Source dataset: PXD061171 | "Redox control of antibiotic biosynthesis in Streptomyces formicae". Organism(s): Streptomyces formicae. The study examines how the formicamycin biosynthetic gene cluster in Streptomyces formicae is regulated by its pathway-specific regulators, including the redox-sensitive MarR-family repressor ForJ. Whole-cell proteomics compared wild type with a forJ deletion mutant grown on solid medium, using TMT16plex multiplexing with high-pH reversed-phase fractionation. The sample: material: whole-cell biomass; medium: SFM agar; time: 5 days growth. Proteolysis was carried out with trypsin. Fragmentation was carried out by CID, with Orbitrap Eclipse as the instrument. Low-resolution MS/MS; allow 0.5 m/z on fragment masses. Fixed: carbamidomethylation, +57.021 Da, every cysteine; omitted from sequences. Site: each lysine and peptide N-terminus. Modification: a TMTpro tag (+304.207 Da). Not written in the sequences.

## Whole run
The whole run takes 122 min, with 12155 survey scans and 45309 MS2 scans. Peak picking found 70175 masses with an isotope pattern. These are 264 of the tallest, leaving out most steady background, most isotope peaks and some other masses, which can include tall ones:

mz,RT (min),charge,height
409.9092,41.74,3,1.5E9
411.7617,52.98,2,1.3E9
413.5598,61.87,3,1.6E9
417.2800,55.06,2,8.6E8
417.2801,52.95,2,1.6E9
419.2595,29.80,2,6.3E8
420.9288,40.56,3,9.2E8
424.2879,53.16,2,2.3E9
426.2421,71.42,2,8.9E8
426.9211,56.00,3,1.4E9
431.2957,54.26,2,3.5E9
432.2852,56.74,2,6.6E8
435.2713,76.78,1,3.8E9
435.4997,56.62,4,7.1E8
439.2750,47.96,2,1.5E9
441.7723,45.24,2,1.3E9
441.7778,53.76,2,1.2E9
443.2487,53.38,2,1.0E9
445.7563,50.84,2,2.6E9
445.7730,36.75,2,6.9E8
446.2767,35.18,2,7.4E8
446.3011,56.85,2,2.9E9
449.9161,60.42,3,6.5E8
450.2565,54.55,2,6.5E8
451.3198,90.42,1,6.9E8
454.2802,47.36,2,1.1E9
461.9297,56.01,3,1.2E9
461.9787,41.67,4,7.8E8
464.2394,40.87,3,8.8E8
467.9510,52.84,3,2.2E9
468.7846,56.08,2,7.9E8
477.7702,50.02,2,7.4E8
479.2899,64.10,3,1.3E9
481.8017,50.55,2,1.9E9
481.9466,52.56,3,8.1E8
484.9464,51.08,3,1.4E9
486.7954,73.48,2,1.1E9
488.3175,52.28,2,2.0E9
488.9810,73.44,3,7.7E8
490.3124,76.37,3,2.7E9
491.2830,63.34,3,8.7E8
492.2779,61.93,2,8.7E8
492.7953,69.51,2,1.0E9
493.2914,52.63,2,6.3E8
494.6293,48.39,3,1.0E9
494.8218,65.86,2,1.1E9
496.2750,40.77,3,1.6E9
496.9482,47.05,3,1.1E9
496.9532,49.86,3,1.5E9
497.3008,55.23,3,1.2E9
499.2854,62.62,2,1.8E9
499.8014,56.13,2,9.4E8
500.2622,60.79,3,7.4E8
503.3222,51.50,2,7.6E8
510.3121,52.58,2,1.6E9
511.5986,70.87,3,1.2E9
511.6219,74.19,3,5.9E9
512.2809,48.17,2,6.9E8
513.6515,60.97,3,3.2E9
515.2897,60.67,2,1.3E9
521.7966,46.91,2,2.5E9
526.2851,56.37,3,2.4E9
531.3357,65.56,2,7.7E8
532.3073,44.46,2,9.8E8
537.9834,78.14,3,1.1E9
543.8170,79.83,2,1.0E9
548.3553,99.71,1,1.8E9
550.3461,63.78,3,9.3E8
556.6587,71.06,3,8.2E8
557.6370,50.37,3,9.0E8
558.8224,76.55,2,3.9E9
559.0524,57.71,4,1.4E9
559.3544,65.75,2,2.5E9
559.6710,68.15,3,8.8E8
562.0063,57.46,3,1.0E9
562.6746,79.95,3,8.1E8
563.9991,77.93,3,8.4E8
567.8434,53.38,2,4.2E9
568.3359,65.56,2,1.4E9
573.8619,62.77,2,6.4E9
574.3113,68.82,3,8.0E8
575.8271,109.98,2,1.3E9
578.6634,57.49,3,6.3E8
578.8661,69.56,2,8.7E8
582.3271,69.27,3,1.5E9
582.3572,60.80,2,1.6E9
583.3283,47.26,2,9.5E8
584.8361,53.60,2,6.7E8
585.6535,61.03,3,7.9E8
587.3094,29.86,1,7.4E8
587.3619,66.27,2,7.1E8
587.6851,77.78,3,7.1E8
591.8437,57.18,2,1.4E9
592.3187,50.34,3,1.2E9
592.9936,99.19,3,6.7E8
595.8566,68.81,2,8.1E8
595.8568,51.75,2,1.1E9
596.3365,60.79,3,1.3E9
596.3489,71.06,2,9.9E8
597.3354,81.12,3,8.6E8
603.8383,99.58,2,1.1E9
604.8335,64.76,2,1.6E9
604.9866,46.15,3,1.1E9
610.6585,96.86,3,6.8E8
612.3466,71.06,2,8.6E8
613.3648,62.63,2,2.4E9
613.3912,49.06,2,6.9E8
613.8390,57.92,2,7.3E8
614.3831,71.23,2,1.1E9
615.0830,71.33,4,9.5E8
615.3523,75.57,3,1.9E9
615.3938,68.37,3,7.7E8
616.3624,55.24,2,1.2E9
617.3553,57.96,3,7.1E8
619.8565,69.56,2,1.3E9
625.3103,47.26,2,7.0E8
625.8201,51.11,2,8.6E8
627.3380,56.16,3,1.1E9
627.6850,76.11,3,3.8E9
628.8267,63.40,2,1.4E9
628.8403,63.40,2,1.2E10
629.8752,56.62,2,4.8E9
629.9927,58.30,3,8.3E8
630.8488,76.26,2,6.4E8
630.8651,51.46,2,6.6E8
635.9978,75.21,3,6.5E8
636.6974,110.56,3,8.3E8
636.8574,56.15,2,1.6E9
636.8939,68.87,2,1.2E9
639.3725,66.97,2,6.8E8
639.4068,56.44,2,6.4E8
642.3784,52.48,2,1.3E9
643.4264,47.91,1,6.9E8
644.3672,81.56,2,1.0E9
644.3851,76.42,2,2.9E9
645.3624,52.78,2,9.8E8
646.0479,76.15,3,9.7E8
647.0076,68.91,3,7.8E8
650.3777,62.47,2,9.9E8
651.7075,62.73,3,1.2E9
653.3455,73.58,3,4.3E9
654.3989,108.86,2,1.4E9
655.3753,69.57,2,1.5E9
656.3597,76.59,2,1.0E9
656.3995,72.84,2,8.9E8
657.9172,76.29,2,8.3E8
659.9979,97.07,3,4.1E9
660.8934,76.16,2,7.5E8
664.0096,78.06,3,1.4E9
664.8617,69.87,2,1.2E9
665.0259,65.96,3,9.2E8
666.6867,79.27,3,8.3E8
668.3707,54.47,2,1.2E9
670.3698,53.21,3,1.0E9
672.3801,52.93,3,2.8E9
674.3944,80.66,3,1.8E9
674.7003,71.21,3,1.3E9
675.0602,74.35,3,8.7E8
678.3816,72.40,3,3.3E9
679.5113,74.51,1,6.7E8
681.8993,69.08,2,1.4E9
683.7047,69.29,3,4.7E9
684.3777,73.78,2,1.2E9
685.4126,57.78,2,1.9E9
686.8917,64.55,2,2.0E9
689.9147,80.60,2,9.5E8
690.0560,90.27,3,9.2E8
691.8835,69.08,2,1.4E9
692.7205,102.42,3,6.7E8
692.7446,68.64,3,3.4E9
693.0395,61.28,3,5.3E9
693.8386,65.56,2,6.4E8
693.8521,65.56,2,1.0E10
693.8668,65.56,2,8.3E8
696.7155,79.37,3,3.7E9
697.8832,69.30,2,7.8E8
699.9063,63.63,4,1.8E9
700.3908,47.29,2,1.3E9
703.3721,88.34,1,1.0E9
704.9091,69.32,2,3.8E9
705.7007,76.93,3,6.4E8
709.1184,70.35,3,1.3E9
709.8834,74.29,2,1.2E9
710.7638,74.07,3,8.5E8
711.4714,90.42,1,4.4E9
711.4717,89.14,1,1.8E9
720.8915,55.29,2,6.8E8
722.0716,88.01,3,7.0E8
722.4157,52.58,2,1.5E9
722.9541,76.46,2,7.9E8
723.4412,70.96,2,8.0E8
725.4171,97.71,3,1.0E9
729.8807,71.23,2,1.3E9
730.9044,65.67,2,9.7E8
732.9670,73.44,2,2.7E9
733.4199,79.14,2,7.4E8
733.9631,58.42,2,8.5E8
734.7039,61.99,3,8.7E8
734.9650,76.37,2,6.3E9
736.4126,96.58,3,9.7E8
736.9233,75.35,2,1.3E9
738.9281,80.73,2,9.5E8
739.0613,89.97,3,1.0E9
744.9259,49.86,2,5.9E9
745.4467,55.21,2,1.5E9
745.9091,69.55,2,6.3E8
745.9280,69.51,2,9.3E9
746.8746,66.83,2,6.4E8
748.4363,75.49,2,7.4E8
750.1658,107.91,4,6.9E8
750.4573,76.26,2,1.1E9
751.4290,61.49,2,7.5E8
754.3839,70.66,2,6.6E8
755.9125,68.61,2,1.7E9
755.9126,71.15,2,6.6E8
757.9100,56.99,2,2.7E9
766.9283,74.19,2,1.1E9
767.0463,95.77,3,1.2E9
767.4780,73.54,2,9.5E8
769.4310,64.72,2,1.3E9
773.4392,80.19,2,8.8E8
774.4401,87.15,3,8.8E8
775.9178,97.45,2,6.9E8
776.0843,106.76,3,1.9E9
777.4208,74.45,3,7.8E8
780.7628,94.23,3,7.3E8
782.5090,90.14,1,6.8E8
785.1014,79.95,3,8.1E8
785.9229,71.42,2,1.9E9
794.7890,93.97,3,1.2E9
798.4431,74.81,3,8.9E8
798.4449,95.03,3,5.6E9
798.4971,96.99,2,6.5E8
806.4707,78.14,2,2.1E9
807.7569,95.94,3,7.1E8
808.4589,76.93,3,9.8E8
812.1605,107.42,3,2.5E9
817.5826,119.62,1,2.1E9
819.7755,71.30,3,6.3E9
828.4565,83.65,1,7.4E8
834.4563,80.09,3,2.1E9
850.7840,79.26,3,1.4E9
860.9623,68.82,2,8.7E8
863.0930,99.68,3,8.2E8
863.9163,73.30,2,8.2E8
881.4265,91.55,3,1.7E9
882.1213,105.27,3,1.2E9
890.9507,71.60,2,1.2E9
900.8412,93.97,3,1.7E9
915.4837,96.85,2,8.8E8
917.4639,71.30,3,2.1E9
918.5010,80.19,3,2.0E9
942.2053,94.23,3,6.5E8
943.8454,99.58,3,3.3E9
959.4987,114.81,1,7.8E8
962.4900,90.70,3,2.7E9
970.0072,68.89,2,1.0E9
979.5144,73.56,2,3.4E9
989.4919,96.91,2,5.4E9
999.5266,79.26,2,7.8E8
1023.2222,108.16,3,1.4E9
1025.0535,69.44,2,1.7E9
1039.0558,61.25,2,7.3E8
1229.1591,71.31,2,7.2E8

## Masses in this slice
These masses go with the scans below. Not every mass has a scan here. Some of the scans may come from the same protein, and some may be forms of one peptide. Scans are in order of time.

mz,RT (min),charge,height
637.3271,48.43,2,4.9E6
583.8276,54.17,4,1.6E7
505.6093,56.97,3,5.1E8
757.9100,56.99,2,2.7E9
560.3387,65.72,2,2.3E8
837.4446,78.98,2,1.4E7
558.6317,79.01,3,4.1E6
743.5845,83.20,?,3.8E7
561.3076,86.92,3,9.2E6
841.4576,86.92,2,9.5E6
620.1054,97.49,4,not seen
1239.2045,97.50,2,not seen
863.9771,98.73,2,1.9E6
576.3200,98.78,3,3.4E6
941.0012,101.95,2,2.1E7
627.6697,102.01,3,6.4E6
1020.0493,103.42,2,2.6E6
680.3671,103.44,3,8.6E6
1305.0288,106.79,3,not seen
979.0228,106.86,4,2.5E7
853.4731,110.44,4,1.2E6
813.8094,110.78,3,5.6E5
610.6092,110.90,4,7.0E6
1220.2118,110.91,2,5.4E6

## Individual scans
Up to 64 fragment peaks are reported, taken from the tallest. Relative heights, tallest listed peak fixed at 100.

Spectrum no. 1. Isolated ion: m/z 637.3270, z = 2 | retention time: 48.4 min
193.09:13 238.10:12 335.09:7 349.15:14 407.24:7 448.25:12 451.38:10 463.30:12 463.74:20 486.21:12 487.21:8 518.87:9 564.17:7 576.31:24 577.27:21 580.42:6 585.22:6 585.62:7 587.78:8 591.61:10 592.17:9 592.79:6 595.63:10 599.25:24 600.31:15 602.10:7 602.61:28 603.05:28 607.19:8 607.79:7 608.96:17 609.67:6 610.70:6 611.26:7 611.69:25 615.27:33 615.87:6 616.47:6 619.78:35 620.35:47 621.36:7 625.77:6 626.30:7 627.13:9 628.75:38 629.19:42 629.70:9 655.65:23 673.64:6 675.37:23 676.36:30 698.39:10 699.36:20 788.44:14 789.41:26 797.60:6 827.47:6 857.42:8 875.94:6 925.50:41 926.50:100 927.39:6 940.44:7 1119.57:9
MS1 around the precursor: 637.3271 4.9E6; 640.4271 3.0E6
Best candidate: unknown

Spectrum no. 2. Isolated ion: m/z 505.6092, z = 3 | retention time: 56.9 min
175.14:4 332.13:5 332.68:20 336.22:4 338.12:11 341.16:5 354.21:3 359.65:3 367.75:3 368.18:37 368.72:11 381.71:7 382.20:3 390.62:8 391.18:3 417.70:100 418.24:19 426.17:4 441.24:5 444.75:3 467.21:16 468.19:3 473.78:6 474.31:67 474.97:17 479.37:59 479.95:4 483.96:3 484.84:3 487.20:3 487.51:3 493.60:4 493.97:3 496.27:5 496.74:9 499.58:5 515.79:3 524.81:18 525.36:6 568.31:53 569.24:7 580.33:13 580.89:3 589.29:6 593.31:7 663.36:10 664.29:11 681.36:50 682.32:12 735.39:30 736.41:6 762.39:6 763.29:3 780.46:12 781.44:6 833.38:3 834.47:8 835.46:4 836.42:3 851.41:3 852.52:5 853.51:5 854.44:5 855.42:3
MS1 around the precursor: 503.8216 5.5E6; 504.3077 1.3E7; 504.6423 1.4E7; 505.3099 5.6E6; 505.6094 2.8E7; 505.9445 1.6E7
Best candidate: SSNAAVLTEYR
Confidence in the match: near certain, 99%
Explained peaks:
y1: 175.14
y2: 338.12
y5^2: 341.16
b5^2: 368.18
b6^2: 417.70
y3: 467.21
y3 isotope: 468.19
b7^2: 474.31
b2: 479.37
b8^2: 524.81
y4: 568.31
y4 isotope: 569.24
b9-H2O^2: 580.33
b9^2: 589.29
b3: 593.31
y5-H2O: 663.36
b4 or y5-NH3: 664.29
y5: 681.36
y5 isotope: 682.32
b5: 735.39
b5 isotope: 736.41
y6: 780.46
y6 isotope: 781.44
b6: 834.47
b6 isotope: 835.46
y7: 851.41

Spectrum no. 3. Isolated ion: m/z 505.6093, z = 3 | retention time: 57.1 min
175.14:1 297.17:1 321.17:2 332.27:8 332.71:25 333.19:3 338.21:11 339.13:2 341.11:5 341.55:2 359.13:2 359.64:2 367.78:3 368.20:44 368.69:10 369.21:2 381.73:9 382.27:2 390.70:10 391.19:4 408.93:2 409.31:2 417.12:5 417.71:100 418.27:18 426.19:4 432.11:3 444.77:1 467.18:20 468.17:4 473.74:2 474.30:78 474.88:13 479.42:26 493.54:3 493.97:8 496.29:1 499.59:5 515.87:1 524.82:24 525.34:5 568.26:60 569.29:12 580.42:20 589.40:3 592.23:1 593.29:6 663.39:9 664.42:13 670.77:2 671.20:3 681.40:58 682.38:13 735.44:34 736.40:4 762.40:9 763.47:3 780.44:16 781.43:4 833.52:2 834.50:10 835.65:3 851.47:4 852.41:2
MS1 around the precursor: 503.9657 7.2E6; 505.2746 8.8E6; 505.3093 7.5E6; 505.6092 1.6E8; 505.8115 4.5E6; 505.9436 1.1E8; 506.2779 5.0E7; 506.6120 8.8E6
Same precursor as scan 2 and at about the same time. The peaks in common include that scan's b8^2, b9^2, y2, y3, y4, y5, y6 and y7.
Best candidate: SSNAAVLTEYR
Confidence in the match: near certain, 99%
Explained peaks:
y5-H2O^2: 332.27
y2: 338.21
b5^2: 368.20
y6-H2O^2: 381.73
y6^2: 390.70
b6^2: 417.71
y7^2: 426.19
y3: 467.18
y3 isotope: 468.17
b7^2: 474.30
b2: 479.42
b8^2: 524.82
y4: 568.26
y4 isotope: 569.29
b9-H2O^2: 580.42
b9^2: 589.40
b3: 593.29
y5-H2O: 663.39
b4: 664.42
y5: 681.40
y5 isotope: 682.38
b5: 735.44
b5 isotope: 736.40
y6: 780.44
y6 isotope: 781.43
y7-H2O: 833.52
b6: 834.50
b6 isotope: 835.65
y7: 851.47
y7 isotope: 852.41

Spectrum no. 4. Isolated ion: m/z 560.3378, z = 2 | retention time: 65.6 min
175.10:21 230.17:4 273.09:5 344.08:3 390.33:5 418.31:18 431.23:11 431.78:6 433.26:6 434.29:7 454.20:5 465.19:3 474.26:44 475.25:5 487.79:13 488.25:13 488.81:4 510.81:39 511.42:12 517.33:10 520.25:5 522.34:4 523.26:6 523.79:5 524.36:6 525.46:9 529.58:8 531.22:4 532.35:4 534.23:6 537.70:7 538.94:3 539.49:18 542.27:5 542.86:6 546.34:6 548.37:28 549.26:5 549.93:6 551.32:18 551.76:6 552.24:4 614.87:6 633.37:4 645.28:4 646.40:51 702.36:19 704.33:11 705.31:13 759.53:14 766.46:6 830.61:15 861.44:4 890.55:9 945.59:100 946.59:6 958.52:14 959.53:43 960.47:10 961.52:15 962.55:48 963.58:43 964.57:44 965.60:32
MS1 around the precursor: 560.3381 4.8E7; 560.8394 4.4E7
Best candidate: IVELADR
Confidence in the match: long shot, 25%
Also possible: LVEIADR (long shot, 25%); IVEIADR (long shot, 25%); LVELADR (long shot, 25%)
The sequence fits with Ile and with Leu.
Explained peaks for the first candidate:
y1: 175.10
y2-NH3: 273.09
y3-NH3: 344.08
a1: 390.33
b1: 418.31
y4: 474.26
y4 isotope: 475.25
b2: 517.33
precursor-H2O^2: 551.32
b3: 646.40
y6: 702.36
b4: 759.53
b5: 830.61
b6: 945.59
b6 isotope: 946.59

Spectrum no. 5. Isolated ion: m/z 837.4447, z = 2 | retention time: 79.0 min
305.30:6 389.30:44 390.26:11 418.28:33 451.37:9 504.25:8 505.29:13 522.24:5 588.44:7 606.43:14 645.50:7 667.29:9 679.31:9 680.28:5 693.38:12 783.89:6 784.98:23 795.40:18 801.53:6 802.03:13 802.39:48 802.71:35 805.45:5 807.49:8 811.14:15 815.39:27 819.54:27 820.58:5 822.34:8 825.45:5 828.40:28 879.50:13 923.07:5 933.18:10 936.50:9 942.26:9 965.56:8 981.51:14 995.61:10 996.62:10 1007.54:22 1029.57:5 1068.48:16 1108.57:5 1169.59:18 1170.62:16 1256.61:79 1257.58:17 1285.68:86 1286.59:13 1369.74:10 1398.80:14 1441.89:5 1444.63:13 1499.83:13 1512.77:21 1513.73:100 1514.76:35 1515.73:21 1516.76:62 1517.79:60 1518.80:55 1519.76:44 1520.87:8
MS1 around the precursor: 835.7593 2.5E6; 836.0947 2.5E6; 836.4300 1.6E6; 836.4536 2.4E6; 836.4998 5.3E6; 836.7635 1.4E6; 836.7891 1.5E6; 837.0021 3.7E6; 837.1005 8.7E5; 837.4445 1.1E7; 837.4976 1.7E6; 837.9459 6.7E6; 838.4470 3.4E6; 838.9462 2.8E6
Best candidate: LSTSWGAYDLTR
Confidence in the match: near certain, 99%
Explained peaks:
y3: 389.30
b1: 418.28
y4: 504.25
b2: 505.29
b3-H2O: 588.44
b3: 606.43
y5: 667.29
b4: 693.38
y7: 795.40
precursor-H2O^2: 828.40
b5: 879.50
b6: 936.50
y8: 981.51
b7: 1007.54
y9: 1068.48
y10: 1169.59
b8: 1170.62
y11: 1256.61
y11 isotope: 1257.58
b9: 1285.68
b9 isotope: 1286.59
b10: 1398.80
b11: 1499.83

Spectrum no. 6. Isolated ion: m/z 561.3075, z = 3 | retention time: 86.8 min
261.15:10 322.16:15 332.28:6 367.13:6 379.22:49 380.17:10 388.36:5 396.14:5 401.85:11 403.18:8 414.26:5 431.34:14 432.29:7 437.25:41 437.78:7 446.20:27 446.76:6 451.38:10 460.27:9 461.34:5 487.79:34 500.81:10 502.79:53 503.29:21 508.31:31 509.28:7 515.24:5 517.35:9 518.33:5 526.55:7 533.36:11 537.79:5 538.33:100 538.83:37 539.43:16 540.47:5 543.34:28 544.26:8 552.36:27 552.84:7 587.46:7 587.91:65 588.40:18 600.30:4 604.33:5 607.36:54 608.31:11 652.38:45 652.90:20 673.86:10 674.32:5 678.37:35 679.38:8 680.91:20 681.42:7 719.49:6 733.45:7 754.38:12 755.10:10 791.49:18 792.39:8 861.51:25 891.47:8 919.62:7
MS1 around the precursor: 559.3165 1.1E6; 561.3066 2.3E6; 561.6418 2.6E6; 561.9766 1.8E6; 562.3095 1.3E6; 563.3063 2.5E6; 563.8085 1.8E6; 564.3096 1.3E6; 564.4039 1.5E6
Best candidate: DALESALAVEGFR
Confidence in the match: near certain, 99%
Explained peaks:
y2: 322.16
y3: 379.22
y3 isotope: 380.17
b6-H2O^2: 437.25
b6^2: 446.20
b7^2: 502.79
y4: 508.31
y4 isotope: 509.28
b8^2: 538.33
b9^2: 587.91
b3: 604.33
y5: 607.36
y5 isotope: 608.31
b10^2: 652.38
y6: 678.37
y6 isotope: 679.38
b11^2: 680.91
b4: 733.45
b12^2: 754.38
y7: 791.49
y7 isotope: 792.39
b6: 891.47

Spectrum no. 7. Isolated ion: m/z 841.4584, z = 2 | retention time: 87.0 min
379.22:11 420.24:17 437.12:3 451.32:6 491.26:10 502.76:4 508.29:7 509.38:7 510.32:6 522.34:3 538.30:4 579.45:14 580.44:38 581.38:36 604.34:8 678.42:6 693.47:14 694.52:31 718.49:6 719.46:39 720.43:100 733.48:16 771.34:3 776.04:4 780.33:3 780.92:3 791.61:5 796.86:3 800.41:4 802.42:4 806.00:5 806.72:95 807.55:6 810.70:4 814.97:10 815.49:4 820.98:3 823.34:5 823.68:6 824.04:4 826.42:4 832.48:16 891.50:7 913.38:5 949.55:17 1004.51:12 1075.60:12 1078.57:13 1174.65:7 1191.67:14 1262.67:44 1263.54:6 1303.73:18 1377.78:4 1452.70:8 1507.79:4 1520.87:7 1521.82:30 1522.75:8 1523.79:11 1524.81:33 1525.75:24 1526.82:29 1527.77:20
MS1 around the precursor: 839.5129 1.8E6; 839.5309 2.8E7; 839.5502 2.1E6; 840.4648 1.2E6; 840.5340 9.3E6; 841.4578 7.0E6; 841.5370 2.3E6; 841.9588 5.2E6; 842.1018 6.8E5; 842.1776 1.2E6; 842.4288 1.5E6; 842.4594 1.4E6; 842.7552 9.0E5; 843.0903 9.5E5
Same neutral mass as scan 6, in a different charge state and at about the same time. The peaks in common include scan 6's b3, b4, b6, y3, y4 and y6.
Best candidate: DALESALAVEGFR
Confidence in the match: near certain, 99%
Explained peaks:
y3: 379.22
b1: 420.24
b2: 491.26
y4: 508.29
b3: 604.34
y6: 678.42
b4: 733.48
b5-H2O: 802.42
precursor-H2O^2: 832.48
b6: 891.50
y9: 949.55
b7: 1004.51
b8: 1075.60
y10: 1078.57
y11: 1191.67
y12: 1262.67
y12 isotope: 1263.54
b10: 1303.73
b12: 1507.79

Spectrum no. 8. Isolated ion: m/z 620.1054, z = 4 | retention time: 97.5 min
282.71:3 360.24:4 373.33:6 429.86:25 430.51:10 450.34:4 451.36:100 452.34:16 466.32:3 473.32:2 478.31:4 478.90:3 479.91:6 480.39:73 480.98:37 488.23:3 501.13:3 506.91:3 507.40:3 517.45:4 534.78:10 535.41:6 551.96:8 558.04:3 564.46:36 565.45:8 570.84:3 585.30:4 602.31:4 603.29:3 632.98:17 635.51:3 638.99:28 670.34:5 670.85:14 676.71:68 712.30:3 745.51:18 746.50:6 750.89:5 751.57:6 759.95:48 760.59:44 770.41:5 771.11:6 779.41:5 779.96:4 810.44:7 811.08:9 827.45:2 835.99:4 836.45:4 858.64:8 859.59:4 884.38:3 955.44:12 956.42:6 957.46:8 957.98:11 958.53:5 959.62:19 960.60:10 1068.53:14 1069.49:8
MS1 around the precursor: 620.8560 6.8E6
Best candidate: LVVELTPDEADALGDALK
Confidence in the match: very likely, 90%
Explained peaks:
y2^2: 282.71
b5^2: 429.86
y1: 451.36
y1 isotope: 452.34
b6^2: 480.39
b2: 517.45
y2: 564.46
y2 isotope: 565.45
y3: 635.51
b4: 745.51
b4 isotope: 746.50
y12^2: 759.95
b12^2: 779.41
y13^2: 810.44
b13^2: 835.99
b5: 858.64
b5 isotope: 859.59
b16^2: 957.98
b6: 959.62
b6 isotope: 960.60

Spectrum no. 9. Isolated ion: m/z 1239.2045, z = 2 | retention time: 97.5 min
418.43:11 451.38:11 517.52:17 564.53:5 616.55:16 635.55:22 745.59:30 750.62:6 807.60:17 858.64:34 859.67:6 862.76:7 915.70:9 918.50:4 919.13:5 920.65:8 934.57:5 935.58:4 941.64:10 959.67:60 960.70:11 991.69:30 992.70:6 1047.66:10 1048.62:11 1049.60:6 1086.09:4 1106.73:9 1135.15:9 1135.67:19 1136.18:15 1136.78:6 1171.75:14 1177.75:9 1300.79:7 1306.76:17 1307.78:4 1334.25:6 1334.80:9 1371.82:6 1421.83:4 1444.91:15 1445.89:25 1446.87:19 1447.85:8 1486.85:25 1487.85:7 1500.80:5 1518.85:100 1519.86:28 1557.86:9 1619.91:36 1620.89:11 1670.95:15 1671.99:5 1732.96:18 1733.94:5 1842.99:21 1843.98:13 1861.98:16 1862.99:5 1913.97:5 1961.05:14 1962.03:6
Same neutral mass as scan 8, at another charge and at about the same time. The peaks in common include that scan's b2, b4, b5, b6, y1, y2 and y3.
Best candidate: LVVELTPDEADALGDALK
Confidence in the match: near certain, 99%
Explained peaks:
b1: 418.43
y1: 451.38
b2: 517.52
y2: 564.53
b3: 616.55
y3: 635.55
b4: 745.59
y4: 750.62
y5: 807.60
b5: 858.64
b5 isotope: 859.67
y6: 920.65
b6-H2O: 941.64
b6: 959.67
b6 isotope: 960.70
y7: 991.69
y7 isotope: 992.70
y8: 1106.73
b8: 1171.75
y9: 1177.75
b9: 1300.79
y10: 1306.76
y10 isotope: 1307.78
b10: 1371.82
y11: 1421.83
b11: 1486.85
b11 isotope: 1487.85
y12-H2O: 1500.80
y12: 1518.85
y12 isotope: 1519.86
b12: 1557.86
y13: 1619.91
y13 isotope: 1620.89
b13: 1670.95
b13 isotope: 1671.99
y14: 1732.96
y14 isotope: 1733.94
b15: 1842.99
y15: 1861.98
y15 isotope: 1862.99
b16: 1913.97
y16: 1961.05
y16 isotope: 1962.03

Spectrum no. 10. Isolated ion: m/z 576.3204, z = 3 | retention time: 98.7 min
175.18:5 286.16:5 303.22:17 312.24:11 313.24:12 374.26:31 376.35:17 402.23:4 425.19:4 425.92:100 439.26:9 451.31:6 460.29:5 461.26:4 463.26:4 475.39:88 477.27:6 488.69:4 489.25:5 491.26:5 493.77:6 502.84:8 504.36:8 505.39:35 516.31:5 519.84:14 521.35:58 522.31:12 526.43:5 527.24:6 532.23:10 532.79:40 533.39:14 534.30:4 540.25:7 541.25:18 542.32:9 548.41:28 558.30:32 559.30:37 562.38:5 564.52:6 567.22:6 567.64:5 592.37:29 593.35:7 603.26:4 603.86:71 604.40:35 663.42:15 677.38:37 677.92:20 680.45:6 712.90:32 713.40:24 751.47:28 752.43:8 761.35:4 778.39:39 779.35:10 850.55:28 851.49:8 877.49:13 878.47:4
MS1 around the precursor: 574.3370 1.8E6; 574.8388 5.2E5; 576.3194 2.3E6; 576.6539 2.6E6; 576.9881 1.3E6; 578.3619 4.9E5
Best candidate: EVFAVVDAAFAQR
Confidence in the match: near certain, 99%
Explained peaks:
y1: 175.18
y2-NH3: 286.16
y2: 303.22
y3: 374.26
b4^2: 376.35
b5^2: 425.92
y8^2: 439.26
b6^2: 475.39
y4-NH3: 504.36
a2: 505.39
y4: 521.35
y4 isotope: 522.31
b7^2: 532.79
b2: 533.39
b2 isotope: 534.30
b8-H2O^2: 559.30
y5: 592.37
y5 isotope: 593.35
b9^2: 603.86
y6: 663.42
b10^2: 677.38
b3: 680.45
b11^2: 712.90
b4: 751.47
b4 isotope: 752.43
y7: 778.39
y7 isotope: 779.35
b5: 850.55
b5 isotope: 851.49
y8: 877.49
y8 isotope: 878.47

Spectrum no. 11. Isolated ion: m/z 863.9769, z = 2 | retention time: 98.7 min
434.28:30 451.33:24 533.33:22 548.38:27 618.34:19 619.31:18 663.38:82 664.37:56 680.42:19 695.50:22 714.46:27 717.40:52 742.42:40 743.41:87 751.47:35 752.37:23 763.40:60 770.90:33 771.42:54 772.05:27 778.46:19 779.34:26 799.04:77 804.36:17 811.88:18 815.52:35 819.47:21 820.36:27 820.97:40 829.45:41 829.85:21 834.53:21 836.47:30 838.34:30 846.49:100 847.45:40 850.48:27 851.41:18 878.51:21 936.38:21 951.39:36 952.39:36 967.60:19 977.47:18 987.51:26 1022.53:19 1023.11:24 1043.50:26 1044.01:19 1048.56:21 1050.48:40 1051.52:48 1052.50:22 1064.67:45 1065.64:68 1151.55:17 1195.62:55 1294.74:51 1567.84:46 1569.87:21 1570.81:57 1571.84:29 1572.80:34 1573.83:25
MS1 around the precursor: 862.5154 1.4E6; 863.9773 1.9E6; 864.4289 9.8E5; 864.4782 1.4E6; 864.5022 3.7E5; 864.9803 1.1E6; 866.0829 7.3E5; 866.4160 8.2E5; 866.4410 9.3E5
The same neutral mass as scan 10, at another charge and at about the same time. Recurring here: that scan's b2, b3, b4, b5, y6 and y7.
Best candidate: EVFAVVDAAFAQR
Confidence in the match: very likely, 90%
Explained peaks:
b1: 434.28
b2: 533.33
y6: 663.38
b3: 680.42
b4: 751.47
y7: 778.46
b5: 850.48
b5 isotope: 851.41
b7: 1064.67

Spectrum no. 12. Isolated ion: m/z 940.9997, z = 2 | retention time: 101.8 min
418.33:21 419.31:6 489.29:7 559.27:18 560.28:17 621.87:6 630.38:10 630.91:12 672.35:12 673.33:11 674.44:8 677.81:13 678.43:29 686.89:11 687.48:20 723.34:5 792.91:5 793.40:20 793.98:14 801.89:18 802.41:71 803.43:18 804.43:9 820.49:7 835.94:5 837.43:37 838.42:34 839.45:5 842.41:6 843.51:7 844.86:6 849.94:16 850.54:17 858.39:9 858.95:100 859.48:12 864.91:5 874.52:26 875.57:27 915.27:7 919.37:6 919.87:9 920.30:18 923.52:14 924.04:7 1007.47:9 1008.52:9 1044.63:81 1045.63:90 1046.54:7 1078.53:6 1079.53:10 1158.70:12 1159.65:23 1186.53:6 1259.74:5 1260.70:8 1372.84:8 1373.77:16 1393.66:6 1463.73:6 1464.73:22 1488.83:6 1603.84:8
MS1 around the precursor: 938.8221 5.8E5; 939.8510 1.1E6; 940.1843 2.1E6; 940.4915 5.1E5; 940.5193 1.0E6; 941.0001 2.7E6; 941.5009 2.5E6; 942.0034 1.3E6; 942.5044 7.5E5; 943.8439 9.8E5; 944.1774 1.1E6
Best candidate: IAANEAGINTLDDLF
Confidence in the match: near certain, 99%
Explained peaks:
b1: 418.33
b1 isotope: 419.31
b2: 489.29
b4: 674.44
y6: 723.34
y7-NH3: 820.49
y7: 837.43
b6: 874.52
y9: 1007.47
b8: 1044.63
y10: 1078.53
b9: 1158.70
b10: 1259.74
b11: 1372.84
y14: 1463.73

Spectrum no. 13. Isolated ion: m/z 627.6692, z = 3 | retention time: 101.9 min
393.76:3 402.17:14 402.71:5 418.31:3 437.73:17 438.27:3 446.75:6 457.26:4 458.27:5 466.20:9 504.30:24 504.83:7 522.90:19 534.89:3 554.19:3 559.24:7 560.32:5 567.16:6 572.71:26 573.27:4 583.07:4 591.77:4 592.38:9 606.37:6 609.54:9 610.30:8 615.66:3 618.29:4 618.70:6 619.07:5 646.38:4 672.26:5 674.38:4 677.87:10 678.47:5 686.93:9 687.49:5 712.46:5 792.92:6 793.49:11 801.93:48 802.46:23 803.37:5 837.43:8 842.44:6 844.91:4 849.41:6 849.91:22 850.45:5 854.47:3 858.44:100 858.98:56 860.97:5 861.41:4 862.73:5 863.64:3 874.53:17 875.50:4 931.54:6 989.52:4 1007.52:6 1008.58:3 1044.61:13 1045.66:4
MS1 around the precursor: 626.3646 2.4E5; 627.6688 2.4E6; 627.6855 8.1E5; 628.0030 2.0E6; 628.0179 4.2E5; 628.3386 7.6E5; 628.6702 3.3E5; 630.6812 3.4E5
Same neutral mass as scan 12, in a different charge state and at about the same time. Shared peaks include scan 12's b1, b4, b6, b8, y7 and y9.
Best candidate: IAANEAGINTLDDLF
Confidence in the match: very likely, 90%
Explained peaks:
b1: 418.31
b6^2: 437.73
b7^2: 466.20
b8^2: 522.90
b4: 674.38
b11-H2O^2: 677.87
b11^2: 686.93
b13^2: 801.93
y7: 837.43
b14^2: 858.44
b6: 874.53
b6 isotope: 875.50
b7: 931.54
y9: 1007.52
y9 isotope: 1008.58
b8: 1044.61
b8 isotope: 1045.66

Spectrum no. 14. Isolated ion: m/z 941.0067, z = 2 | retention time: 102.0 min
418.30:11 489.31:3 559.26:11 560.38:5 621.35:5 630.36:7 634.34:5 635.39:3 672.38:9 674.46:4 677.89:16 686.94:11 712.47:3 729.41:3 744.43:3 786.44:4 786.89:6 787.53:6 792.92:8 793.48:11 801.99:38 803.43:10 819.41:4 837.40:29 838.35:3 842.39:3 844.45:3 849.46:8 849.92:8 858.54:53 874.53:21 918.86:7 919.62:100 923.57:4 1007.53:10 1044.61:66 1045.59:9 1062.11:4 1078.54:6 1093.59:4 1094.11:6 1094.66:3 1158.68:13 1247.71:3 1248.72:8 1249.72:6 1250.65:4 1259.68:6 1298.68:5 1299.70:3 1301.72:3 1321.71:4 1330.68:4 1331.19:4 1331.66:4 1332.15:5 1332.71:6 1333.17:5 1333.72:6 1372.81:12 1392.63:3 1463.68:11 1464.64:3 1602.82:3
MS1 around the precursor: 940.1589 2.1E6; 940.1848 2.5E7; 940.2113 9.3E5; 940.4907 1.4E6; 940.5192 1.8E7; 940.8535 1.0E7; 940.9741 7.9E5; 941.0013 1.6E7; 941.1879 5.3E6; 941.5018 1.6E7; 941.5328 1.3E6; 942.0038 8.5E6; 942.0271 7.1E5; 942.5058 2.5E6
The same neutral mass as scan 13, at another charge and at about the same time. Recurring here: that scan's b1, b4, b6, b8, y7 and y9.
Best candidate: IAANEAGINTLDDLF
Confidence in the match: very likely, 90%
Explained peaks:
b1: 418.30
b2: 489.31
b3: 560.38
b4: 674.46
b5-NH3: 786.44
b5: 803.43
y7-H2O: 819.41
y7: 837.40
y7 isotope: 838.35
b6: 874.53
y9: 1007.53
b8: 1044.61
b8 isotope: 1045.59
y10: 1078.54
b9: 1158.68
b10: 1259.68
y12: 1321.71
b11: 1372.81
y13: 1392.63
y14: 1463.68
y14 isotope: 1464.64
b13: 1602.82

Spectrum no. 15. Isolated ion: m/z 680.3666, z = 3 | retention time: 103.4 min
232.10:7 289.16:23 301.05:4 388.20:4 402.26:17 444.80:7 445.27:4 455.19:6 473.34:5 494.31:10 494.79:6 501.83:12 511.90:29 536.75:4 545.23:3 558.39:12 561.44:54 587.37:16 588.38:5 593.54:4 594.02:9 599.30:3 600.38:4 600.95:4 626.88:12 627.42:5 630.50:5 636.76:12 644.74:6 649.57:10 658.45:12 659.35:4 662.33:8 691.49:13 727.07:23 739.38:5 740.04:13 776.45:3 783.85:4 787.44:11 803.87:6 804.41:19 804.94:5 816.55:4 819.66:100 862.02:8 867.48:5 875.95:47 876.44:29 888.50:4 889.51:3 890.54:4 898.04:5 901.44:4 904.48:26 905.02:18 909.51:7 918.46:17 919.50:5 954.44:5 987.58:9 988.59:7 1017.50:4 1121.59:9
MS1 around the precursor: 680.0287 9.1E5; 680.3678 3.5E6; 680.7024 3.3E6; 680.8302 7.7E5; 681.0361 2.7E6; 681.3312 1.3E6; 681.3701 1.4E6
Best candidate: FATAVDLVMEANAIGGR
Confidence in the match: very likely, 90%
Explained peaks:
y2: 232.10
y3: 289.16
y4: 402.26
y5: 473.34
b7^2: 511.90
b8^2: 561.44
y6: 587.37
y6 isotope: 588.38
b9^2: 626.88
y7: 658.45
y7 isotope: 659.35
b10^2: 691.49
b11^2: 727.07
b5-H2O: 776.45
y8: 787.44
b13^2: 819.66
b14^2: 875.95
y9-NH3: 901.44
b15^2: 904.48
b6: 909.51
y9: 918.46
y9 isotope: 919.50
y10: 1017.50
b8: 1121.59

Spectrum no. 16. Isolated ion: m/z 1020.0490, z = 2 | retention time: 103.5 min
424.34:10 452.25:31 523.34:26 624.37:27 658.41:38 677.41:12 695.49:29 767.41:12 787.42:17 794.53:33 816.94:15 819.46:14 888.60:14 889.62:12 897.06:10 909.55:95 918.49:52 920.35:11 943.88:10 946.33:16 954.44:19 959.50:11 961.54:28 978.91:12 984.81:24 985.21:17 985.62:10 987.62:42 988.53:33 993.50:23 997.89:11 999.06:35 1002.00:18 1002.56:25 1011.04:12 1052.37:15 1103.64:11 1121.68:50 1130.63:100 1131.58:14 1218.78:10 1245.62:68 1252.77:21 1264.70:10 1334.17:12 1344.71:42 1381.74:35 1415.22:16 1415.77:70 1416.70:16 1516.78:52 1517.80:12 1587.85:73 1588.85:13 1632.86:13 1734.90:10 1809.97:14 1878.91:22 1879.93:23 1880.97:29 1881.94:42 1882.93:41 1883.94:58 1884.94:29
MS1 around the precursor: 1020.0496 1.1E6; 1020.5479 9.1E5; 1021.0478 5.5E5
The same neutral mass as scan 15, in a different charge state and at about the same time. Recurring here: scan 15's b6, b8, y7, y8 and y9.
Best candidate: FATAVDLVMEANAIGGR
Confidence in the match: near certain, 99%
Explained peaks:
a1: 424.34
b1: 452.25
b2: 523.34
b3: 624.37
y7: 658.41
b4-H2O: 677.41
b4: 695.49
y8: 787.42
b5: 794.53
b6: 909.55
y9: 918.49
precursor-H2O^2: 1011.04
b8-H2O: 1103.64
b8: 1121.68
y11: 1130.63
y11 isotope: 1131.58
y12: 1245.62
b9: 1252.77
y13: 1344.71
b10: 1381.74
y14: 1415.77
y14 isotope: 1416.70
y15: 1516.78
y15 isotope: 1517.80
y16: 1587.85
y16 isotope: 1588.85

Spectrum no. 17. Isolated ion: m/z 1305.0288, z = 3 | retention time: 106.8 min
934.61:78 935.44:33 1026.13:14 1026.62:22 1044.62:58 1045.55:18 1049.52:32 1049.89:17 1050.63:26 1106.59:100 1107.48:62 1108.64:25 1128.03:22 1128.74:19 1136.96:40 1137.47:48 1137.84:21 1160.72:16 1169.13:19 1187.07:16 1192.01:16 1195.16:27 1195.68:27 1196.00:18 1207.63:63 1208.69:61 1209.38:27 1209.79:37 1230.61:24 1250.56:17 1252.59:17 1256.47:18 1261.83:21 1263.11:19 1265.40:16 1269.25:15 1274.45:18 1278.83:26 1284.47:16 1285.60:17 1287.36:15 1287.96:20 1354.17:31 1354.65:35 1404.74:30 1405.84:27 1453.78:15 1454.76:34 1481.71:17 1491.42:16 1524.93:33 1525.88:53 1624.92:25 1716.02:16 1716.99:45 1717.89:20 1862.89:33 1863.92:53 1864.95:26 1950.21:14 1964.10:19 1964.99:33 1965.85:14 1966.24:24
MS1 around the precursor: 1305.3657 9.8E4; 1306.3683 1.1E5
Best candidate: IAANEAGINTLDDLFTGPTAVAFVTGDPVESAK
Confidence in the match: very likely, 90%
Explained peaks:
y6: 934.61
y6 isotope: 935.44
y18^2: 1026.13
b8: 1044.62
b8 isotope: 1045.55
y7: 1049.52
y8: 1106.59
y8 isotope: 1107.48
b21^2: 1195.16
y9: 1207.63
b22^2: 1230.61
b24^2: 1354.17
b25^2: 1404.74
y11: 1453.78
y12: 1524.93
b14: 1716.02
b15: 1862.89
y17: 1950.21
b16: 1964.10

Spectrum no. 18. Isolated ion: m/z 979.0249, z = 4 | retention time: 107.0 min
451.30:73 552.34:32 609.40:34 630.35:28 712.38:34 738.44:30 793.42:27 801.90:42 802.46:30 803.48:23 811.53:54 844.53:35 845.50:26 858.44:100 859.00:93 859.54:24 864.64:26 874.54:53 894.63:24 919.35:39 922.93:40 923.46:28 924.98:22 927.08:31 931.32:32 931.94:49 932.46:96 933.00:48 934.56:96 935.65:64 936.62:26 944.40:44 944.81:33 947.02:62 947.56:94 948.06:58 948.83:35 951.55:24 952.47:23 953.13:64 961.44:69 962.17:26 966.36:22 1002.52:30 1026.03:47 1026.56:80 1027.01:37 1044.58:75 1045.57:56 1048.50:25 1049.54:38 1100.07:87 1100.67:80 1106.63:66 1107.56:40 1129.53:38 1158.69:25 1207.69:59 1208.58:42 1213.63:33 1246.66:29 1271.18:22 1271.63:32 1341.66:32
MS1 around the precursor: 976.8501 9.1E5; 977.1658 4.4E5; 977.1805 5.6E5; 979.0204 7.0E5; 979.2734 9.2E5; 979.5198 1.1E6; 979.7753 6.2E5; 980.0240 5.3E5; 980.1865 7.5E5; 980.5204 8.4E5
The same neutral mass as scan 17, at another charge and at about the same time. Recurring here: scan 17's b8, y6, y7, y8, y9 and y18^2.
Best candidate: IAANEAGINTLDDLFTGPTAVAFVTGDPVESAK
Confidence in the match: near certain, 99%
Explained peaks:
y1: 451.30
y3: 609.40
b10^2: 630.35
y4: 738.44
b6: 874.54
y6: 934.56
y6 isotope: 935.65
y16^2: 947.02
b17-H2O^2 or b17-NH3^2: 1002.52
y18^2: 1026.03
b8: 1044.58
b8 isotope: 1045.57
y7: 1049.54
y19^2: 1100.07
y8: 1106.63
y8 isotope: 1107.56
b9: 1158.69
y9: 1207.69
y9 isotope: 1208.58
y21^2: 1213.63
y22^2: 1271.63

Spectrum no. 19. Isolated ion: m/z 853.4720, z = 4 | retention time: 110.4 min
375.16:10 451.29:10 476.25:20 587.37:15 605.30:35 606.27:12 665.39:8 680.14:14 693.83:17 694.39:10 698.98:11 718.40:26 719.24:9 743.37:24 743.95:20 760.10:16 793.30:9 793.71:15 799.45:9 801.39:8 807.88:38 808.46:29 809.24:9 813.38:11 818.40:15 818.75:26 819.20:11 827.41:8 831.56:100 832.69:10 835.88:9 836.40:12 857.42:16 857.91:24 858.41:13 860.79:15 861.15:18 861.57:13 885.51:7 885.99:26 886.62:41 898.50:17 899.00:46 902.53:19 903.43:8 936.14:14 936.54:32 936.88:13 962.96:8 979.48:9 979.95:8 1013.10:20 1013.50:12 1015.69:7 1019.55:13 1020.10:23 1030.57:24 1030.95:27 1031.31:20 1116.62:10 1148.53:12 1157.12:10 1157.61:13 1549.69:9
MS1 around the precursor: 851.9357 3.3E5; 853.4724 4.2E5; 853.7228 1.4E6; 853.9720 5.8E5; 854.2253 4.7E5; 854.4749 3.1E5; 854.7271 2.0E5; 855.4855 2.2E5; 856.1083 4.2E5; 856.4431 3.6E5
Best candidate: TAEVRPDDVVVEVGPGLGSLTLALLETAER
Confidence in the match: near certain, 99%
Explained peaks:
y3: 375.16
y4: 476.25
y5: 605.30
b10^2: 693.83
y6: 718.40
y6 isotope: 719.24
b11^2: 743.37
b12^2: 807.88
y7: 831.56
y7 isotope: 832.69
b13^2: 857.42
y8-NH3: 885.51
b14^2: 885.99
y18^2: 899.00
y8: 902.53
y8 isotope: 903.43
y27^3: 936.14
b16^2: 962.96
y20^2: 1013.10
y9: 1015.69
b17^2: 1019.55
y10: 1116.62

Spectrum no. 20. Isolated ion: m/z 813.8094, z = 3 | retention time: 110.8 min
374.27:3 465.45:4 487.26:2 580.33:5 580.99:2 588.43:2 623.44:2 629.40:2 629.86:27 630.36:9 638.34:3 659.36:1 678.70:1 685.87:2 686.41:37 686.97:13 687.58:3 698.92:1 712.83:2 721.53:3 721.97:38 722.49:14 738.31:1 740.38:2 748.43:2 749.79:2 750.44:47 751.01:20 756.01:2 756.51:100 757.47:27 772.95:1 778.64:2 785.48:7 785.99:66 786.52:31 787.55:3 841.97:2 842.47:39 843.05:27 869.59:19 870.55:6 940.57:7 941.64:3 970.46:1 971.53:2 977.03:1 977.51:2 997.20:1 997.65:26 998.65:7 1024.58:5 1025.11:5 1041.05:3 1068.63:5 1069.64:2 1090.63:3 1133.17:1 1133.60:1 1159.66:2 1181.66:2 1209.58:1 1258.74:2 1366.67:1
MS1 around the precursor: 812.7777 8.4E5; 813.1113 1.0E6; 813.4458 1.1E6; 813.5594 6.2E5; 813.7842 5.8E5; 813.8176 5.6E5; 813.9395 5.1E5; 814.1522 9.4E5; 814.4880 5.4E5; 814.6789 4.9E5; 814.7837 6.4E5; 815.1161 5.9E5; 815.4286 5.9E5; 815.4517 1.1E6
Best candidate: LVAVEIDDVLAGALPATIQAR
Confidence in the match: near certain, 99%
Explained peaks:
y3: 374.27
y4: 487.26
b9^2: 629.86
b10^2: 686.41
b11^2: 721.97
b12^2: 750.44
y15^2: 756.01
y7: 756.51
y7 isotope: 757.47
b13^2: 785.99
b14^2: 842.47
y8: 869.59
y8 isotope: 870.55
y9: 940.57
y9 isotope: 941.64
y10: 997.65
y10 isotope: 998.65
y11: 1068.63
y11 isotope: 1069.64
b8: 1159.66
y12: 1181.66
b9: 1258.74

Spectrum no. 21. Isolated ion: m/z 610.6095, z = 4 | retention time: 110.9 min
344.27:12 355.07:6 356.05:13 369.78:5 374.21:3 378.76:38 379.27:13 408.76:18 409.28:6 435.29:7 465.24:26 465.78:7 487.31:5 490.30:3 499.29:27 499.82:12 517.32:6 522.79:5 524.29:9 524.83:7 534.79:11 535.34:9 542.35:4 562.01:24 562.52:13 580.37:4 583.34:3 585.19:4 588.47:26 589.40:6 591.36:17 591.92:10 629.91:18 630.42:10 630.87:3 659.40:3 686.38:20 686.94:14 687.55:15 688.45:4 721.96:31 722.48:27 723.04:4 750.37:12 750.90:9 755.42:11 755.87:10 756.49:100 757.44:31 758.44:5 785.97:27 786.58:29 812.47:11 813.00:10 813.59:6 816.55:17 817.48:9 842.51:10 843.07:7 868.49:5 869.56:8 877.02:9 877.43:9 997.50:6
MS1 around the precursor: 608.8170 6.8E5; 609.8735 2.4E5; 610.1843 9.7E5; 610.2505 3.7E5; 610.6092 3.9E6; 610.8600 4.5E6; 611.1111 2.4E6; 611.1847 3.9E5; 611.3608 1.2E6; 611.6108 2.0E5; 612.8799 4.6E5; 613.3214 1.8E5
Same neutral mass as scan 20, in a different charge state and at about the same time. Shared peaks include scan 20's b11^2, b13^2, b14^2, y3, y4, y7, y8 and y15^2.
Best candidate: LVAVEIDDVLAGALPATIQAR
Confidence in the match: near certain, 99%
Explained peaks:
y3: 374.21
y7^2: 378.76
y8^2: 435.29
y4: 487.31
b2: 517.32
y11^2: 534.79
b3 or y5: 588.47
y12^2: 591.36
y6: 659.40
b10^2: 686.38
b11^2: 721.96
y15^2: 755.87
y7: 756.49
y7 isotope: 757.44
b13^2: 785.97
y16^2: 812.47
b5: 816.55
b5 isotope: 817.48
b14^2: 842.51
y8: 869.56
y17^2: 877.02

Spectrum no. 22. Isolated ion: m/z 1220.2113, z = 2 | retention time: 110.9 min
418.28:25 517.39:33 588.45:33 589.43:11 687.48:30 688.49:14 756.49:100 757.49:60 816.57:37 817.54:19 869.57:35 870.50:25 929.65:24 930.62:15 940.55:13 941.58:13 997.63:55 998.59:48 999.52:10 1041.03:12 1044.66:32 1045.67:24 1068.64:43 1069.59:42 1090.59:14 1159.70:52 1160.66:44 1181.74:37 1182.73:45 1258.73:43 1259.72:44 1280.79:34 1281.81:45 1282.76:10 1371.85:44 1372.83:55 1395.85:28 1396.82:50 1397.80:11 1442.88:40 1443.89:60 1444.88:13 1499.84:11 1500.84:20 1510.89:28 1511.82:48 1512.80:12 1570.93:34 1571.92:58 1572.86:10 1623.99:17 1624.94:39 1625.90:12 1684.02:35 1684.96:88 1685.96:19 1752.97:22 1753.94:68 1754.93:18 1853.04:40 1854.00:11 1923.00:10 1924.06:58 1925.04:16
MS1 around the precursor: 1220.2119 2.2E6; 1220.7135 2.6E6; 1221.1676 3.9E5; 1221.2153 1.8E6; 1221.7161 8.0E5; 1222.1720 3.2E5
The same neutral mass as scan 21, at another charge and at about the same time. The peaks in common include that scan's b2, b5, y7 and y8.
Best candidate: LVAVEIDDVLAGALPATIQAR
Confidence in the match: near certain, 99%
Explained peaks:
b1: 418.28
b2: 517.39
b3 or y5: 588.45
b4: 687.48
b4 isotope: 688.49
y7: 756.49
y7 isotope: 757.49
b5: 816.57
b5 isotope: 817.54
y8: 869.57
y8 isotope: 870.50
b6: 929.65
b6 isotope: 930.62
y9: 940.55
y10: 997.63
b7: 1044.66
b7 isotope: 1045.67
y11: 1068.64
b8: 1159.70
b8 isotope: 1160.66
y12: 1181.74
b9: 1258.73
y13: 1280.79
b10: 1371.85
y14: 1395.85
b11: 1442.88
b12: 1499.84
y15: 1510.89
b13: 1570.93
y16: 1623.99
b14: 1684.02
y17: 1752.97
y19: 1923.00

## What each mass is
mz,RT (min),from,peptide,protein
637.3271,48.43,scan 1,unknown,-
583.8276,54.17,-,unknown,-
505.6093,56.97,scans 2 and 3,SSNAAVLTEYR,rplJ
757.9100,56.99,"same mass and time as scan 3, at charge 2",SSNAAVLTEYR,rplJ
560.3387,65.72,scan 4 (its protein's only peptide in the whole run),IVELADR (I or L uncertain),EAL domain-containing protein (A0ABY3WJD3) (rests on one peptide)
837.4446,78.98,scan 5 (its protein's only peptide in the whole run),LSTSWGAYDLTR,rlmG (rests on one peptide)
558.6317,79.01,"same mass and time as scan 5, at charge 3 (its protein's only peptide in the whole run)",LSTSWGAYDLTR,rlmG (rests on one peptide)
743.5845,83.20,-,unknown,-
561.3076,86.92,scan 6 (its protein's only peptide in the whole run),DALESALAVEGFR,"Putative transcriptional regulator, TetR family (A0A291QJP8) (rests on one peptide)"
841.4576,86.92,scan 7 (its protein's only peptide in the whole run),DALESALAVEGFR,"Putative transcriptional regulator, TetR family (A0A291QJP8) (rests on one peptide)"
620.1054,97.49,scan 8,LVVELTPDEADALGDALK,DUF3117 domain-containing protein (A0ABY3WHQ3)
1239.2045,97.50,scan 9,LVVELTPDEADALGDALK,DUF3117 domain-containing protein (A0ABY3WHQ3)
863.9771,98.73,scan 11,EVFAVVDAAFAQR,rsmA
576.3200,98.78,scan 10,EVFAVVDAAFAQR,rsmA
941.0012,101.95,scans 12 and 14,IAANEAGINTLDDLF,rplJ
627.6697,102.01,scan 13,IAANEAGINTLDDLF,rplJ
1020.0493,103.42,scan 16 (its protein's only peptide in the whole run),FATAVDLVMEANAIGGR,argG (rests on one peptide)
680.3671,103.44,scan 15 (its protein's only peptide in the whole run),FATAVDLVMEANAIGGR,argG (rests on one peptide)
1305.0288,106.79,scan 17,IAANEAGINTLDDLFTGPTAVAFVTGDPVESAK,rplJ
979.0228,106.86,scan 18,IAANEAGINTLDDLFTGPTAVAFVTGDPVESAK,rplJ
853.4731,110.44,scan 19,TAEVRPDDVVVEVGPGLGSLTLALLETAER,rsmA
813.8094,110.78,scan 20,LVAVEIDDVLAGALPATIQAR,rsmA
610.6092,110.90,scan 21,LVAVEIDDVLAGALPATIQAR,rsmA
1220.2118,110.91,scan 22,LVAVEIDDVLAGALPATIQAR,rsmA

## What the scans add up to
- Scans 2, 3, 12, 13, 14, 17 and 18: 3 peptides of Large ribosomal subunit protein uL10 (rplJ, A0A291QDV6). These scans cover residues 19-29 and 59-91 of its 176 residues.
- Scans 10, 11, 19, 20, 21 and 22: 3 peptides of Ribosomal RNA small subunit methyltransferase A (rsmA, A0A291Q9X8). These scans cover residues 46-96 and 224-236 of its 288 residues.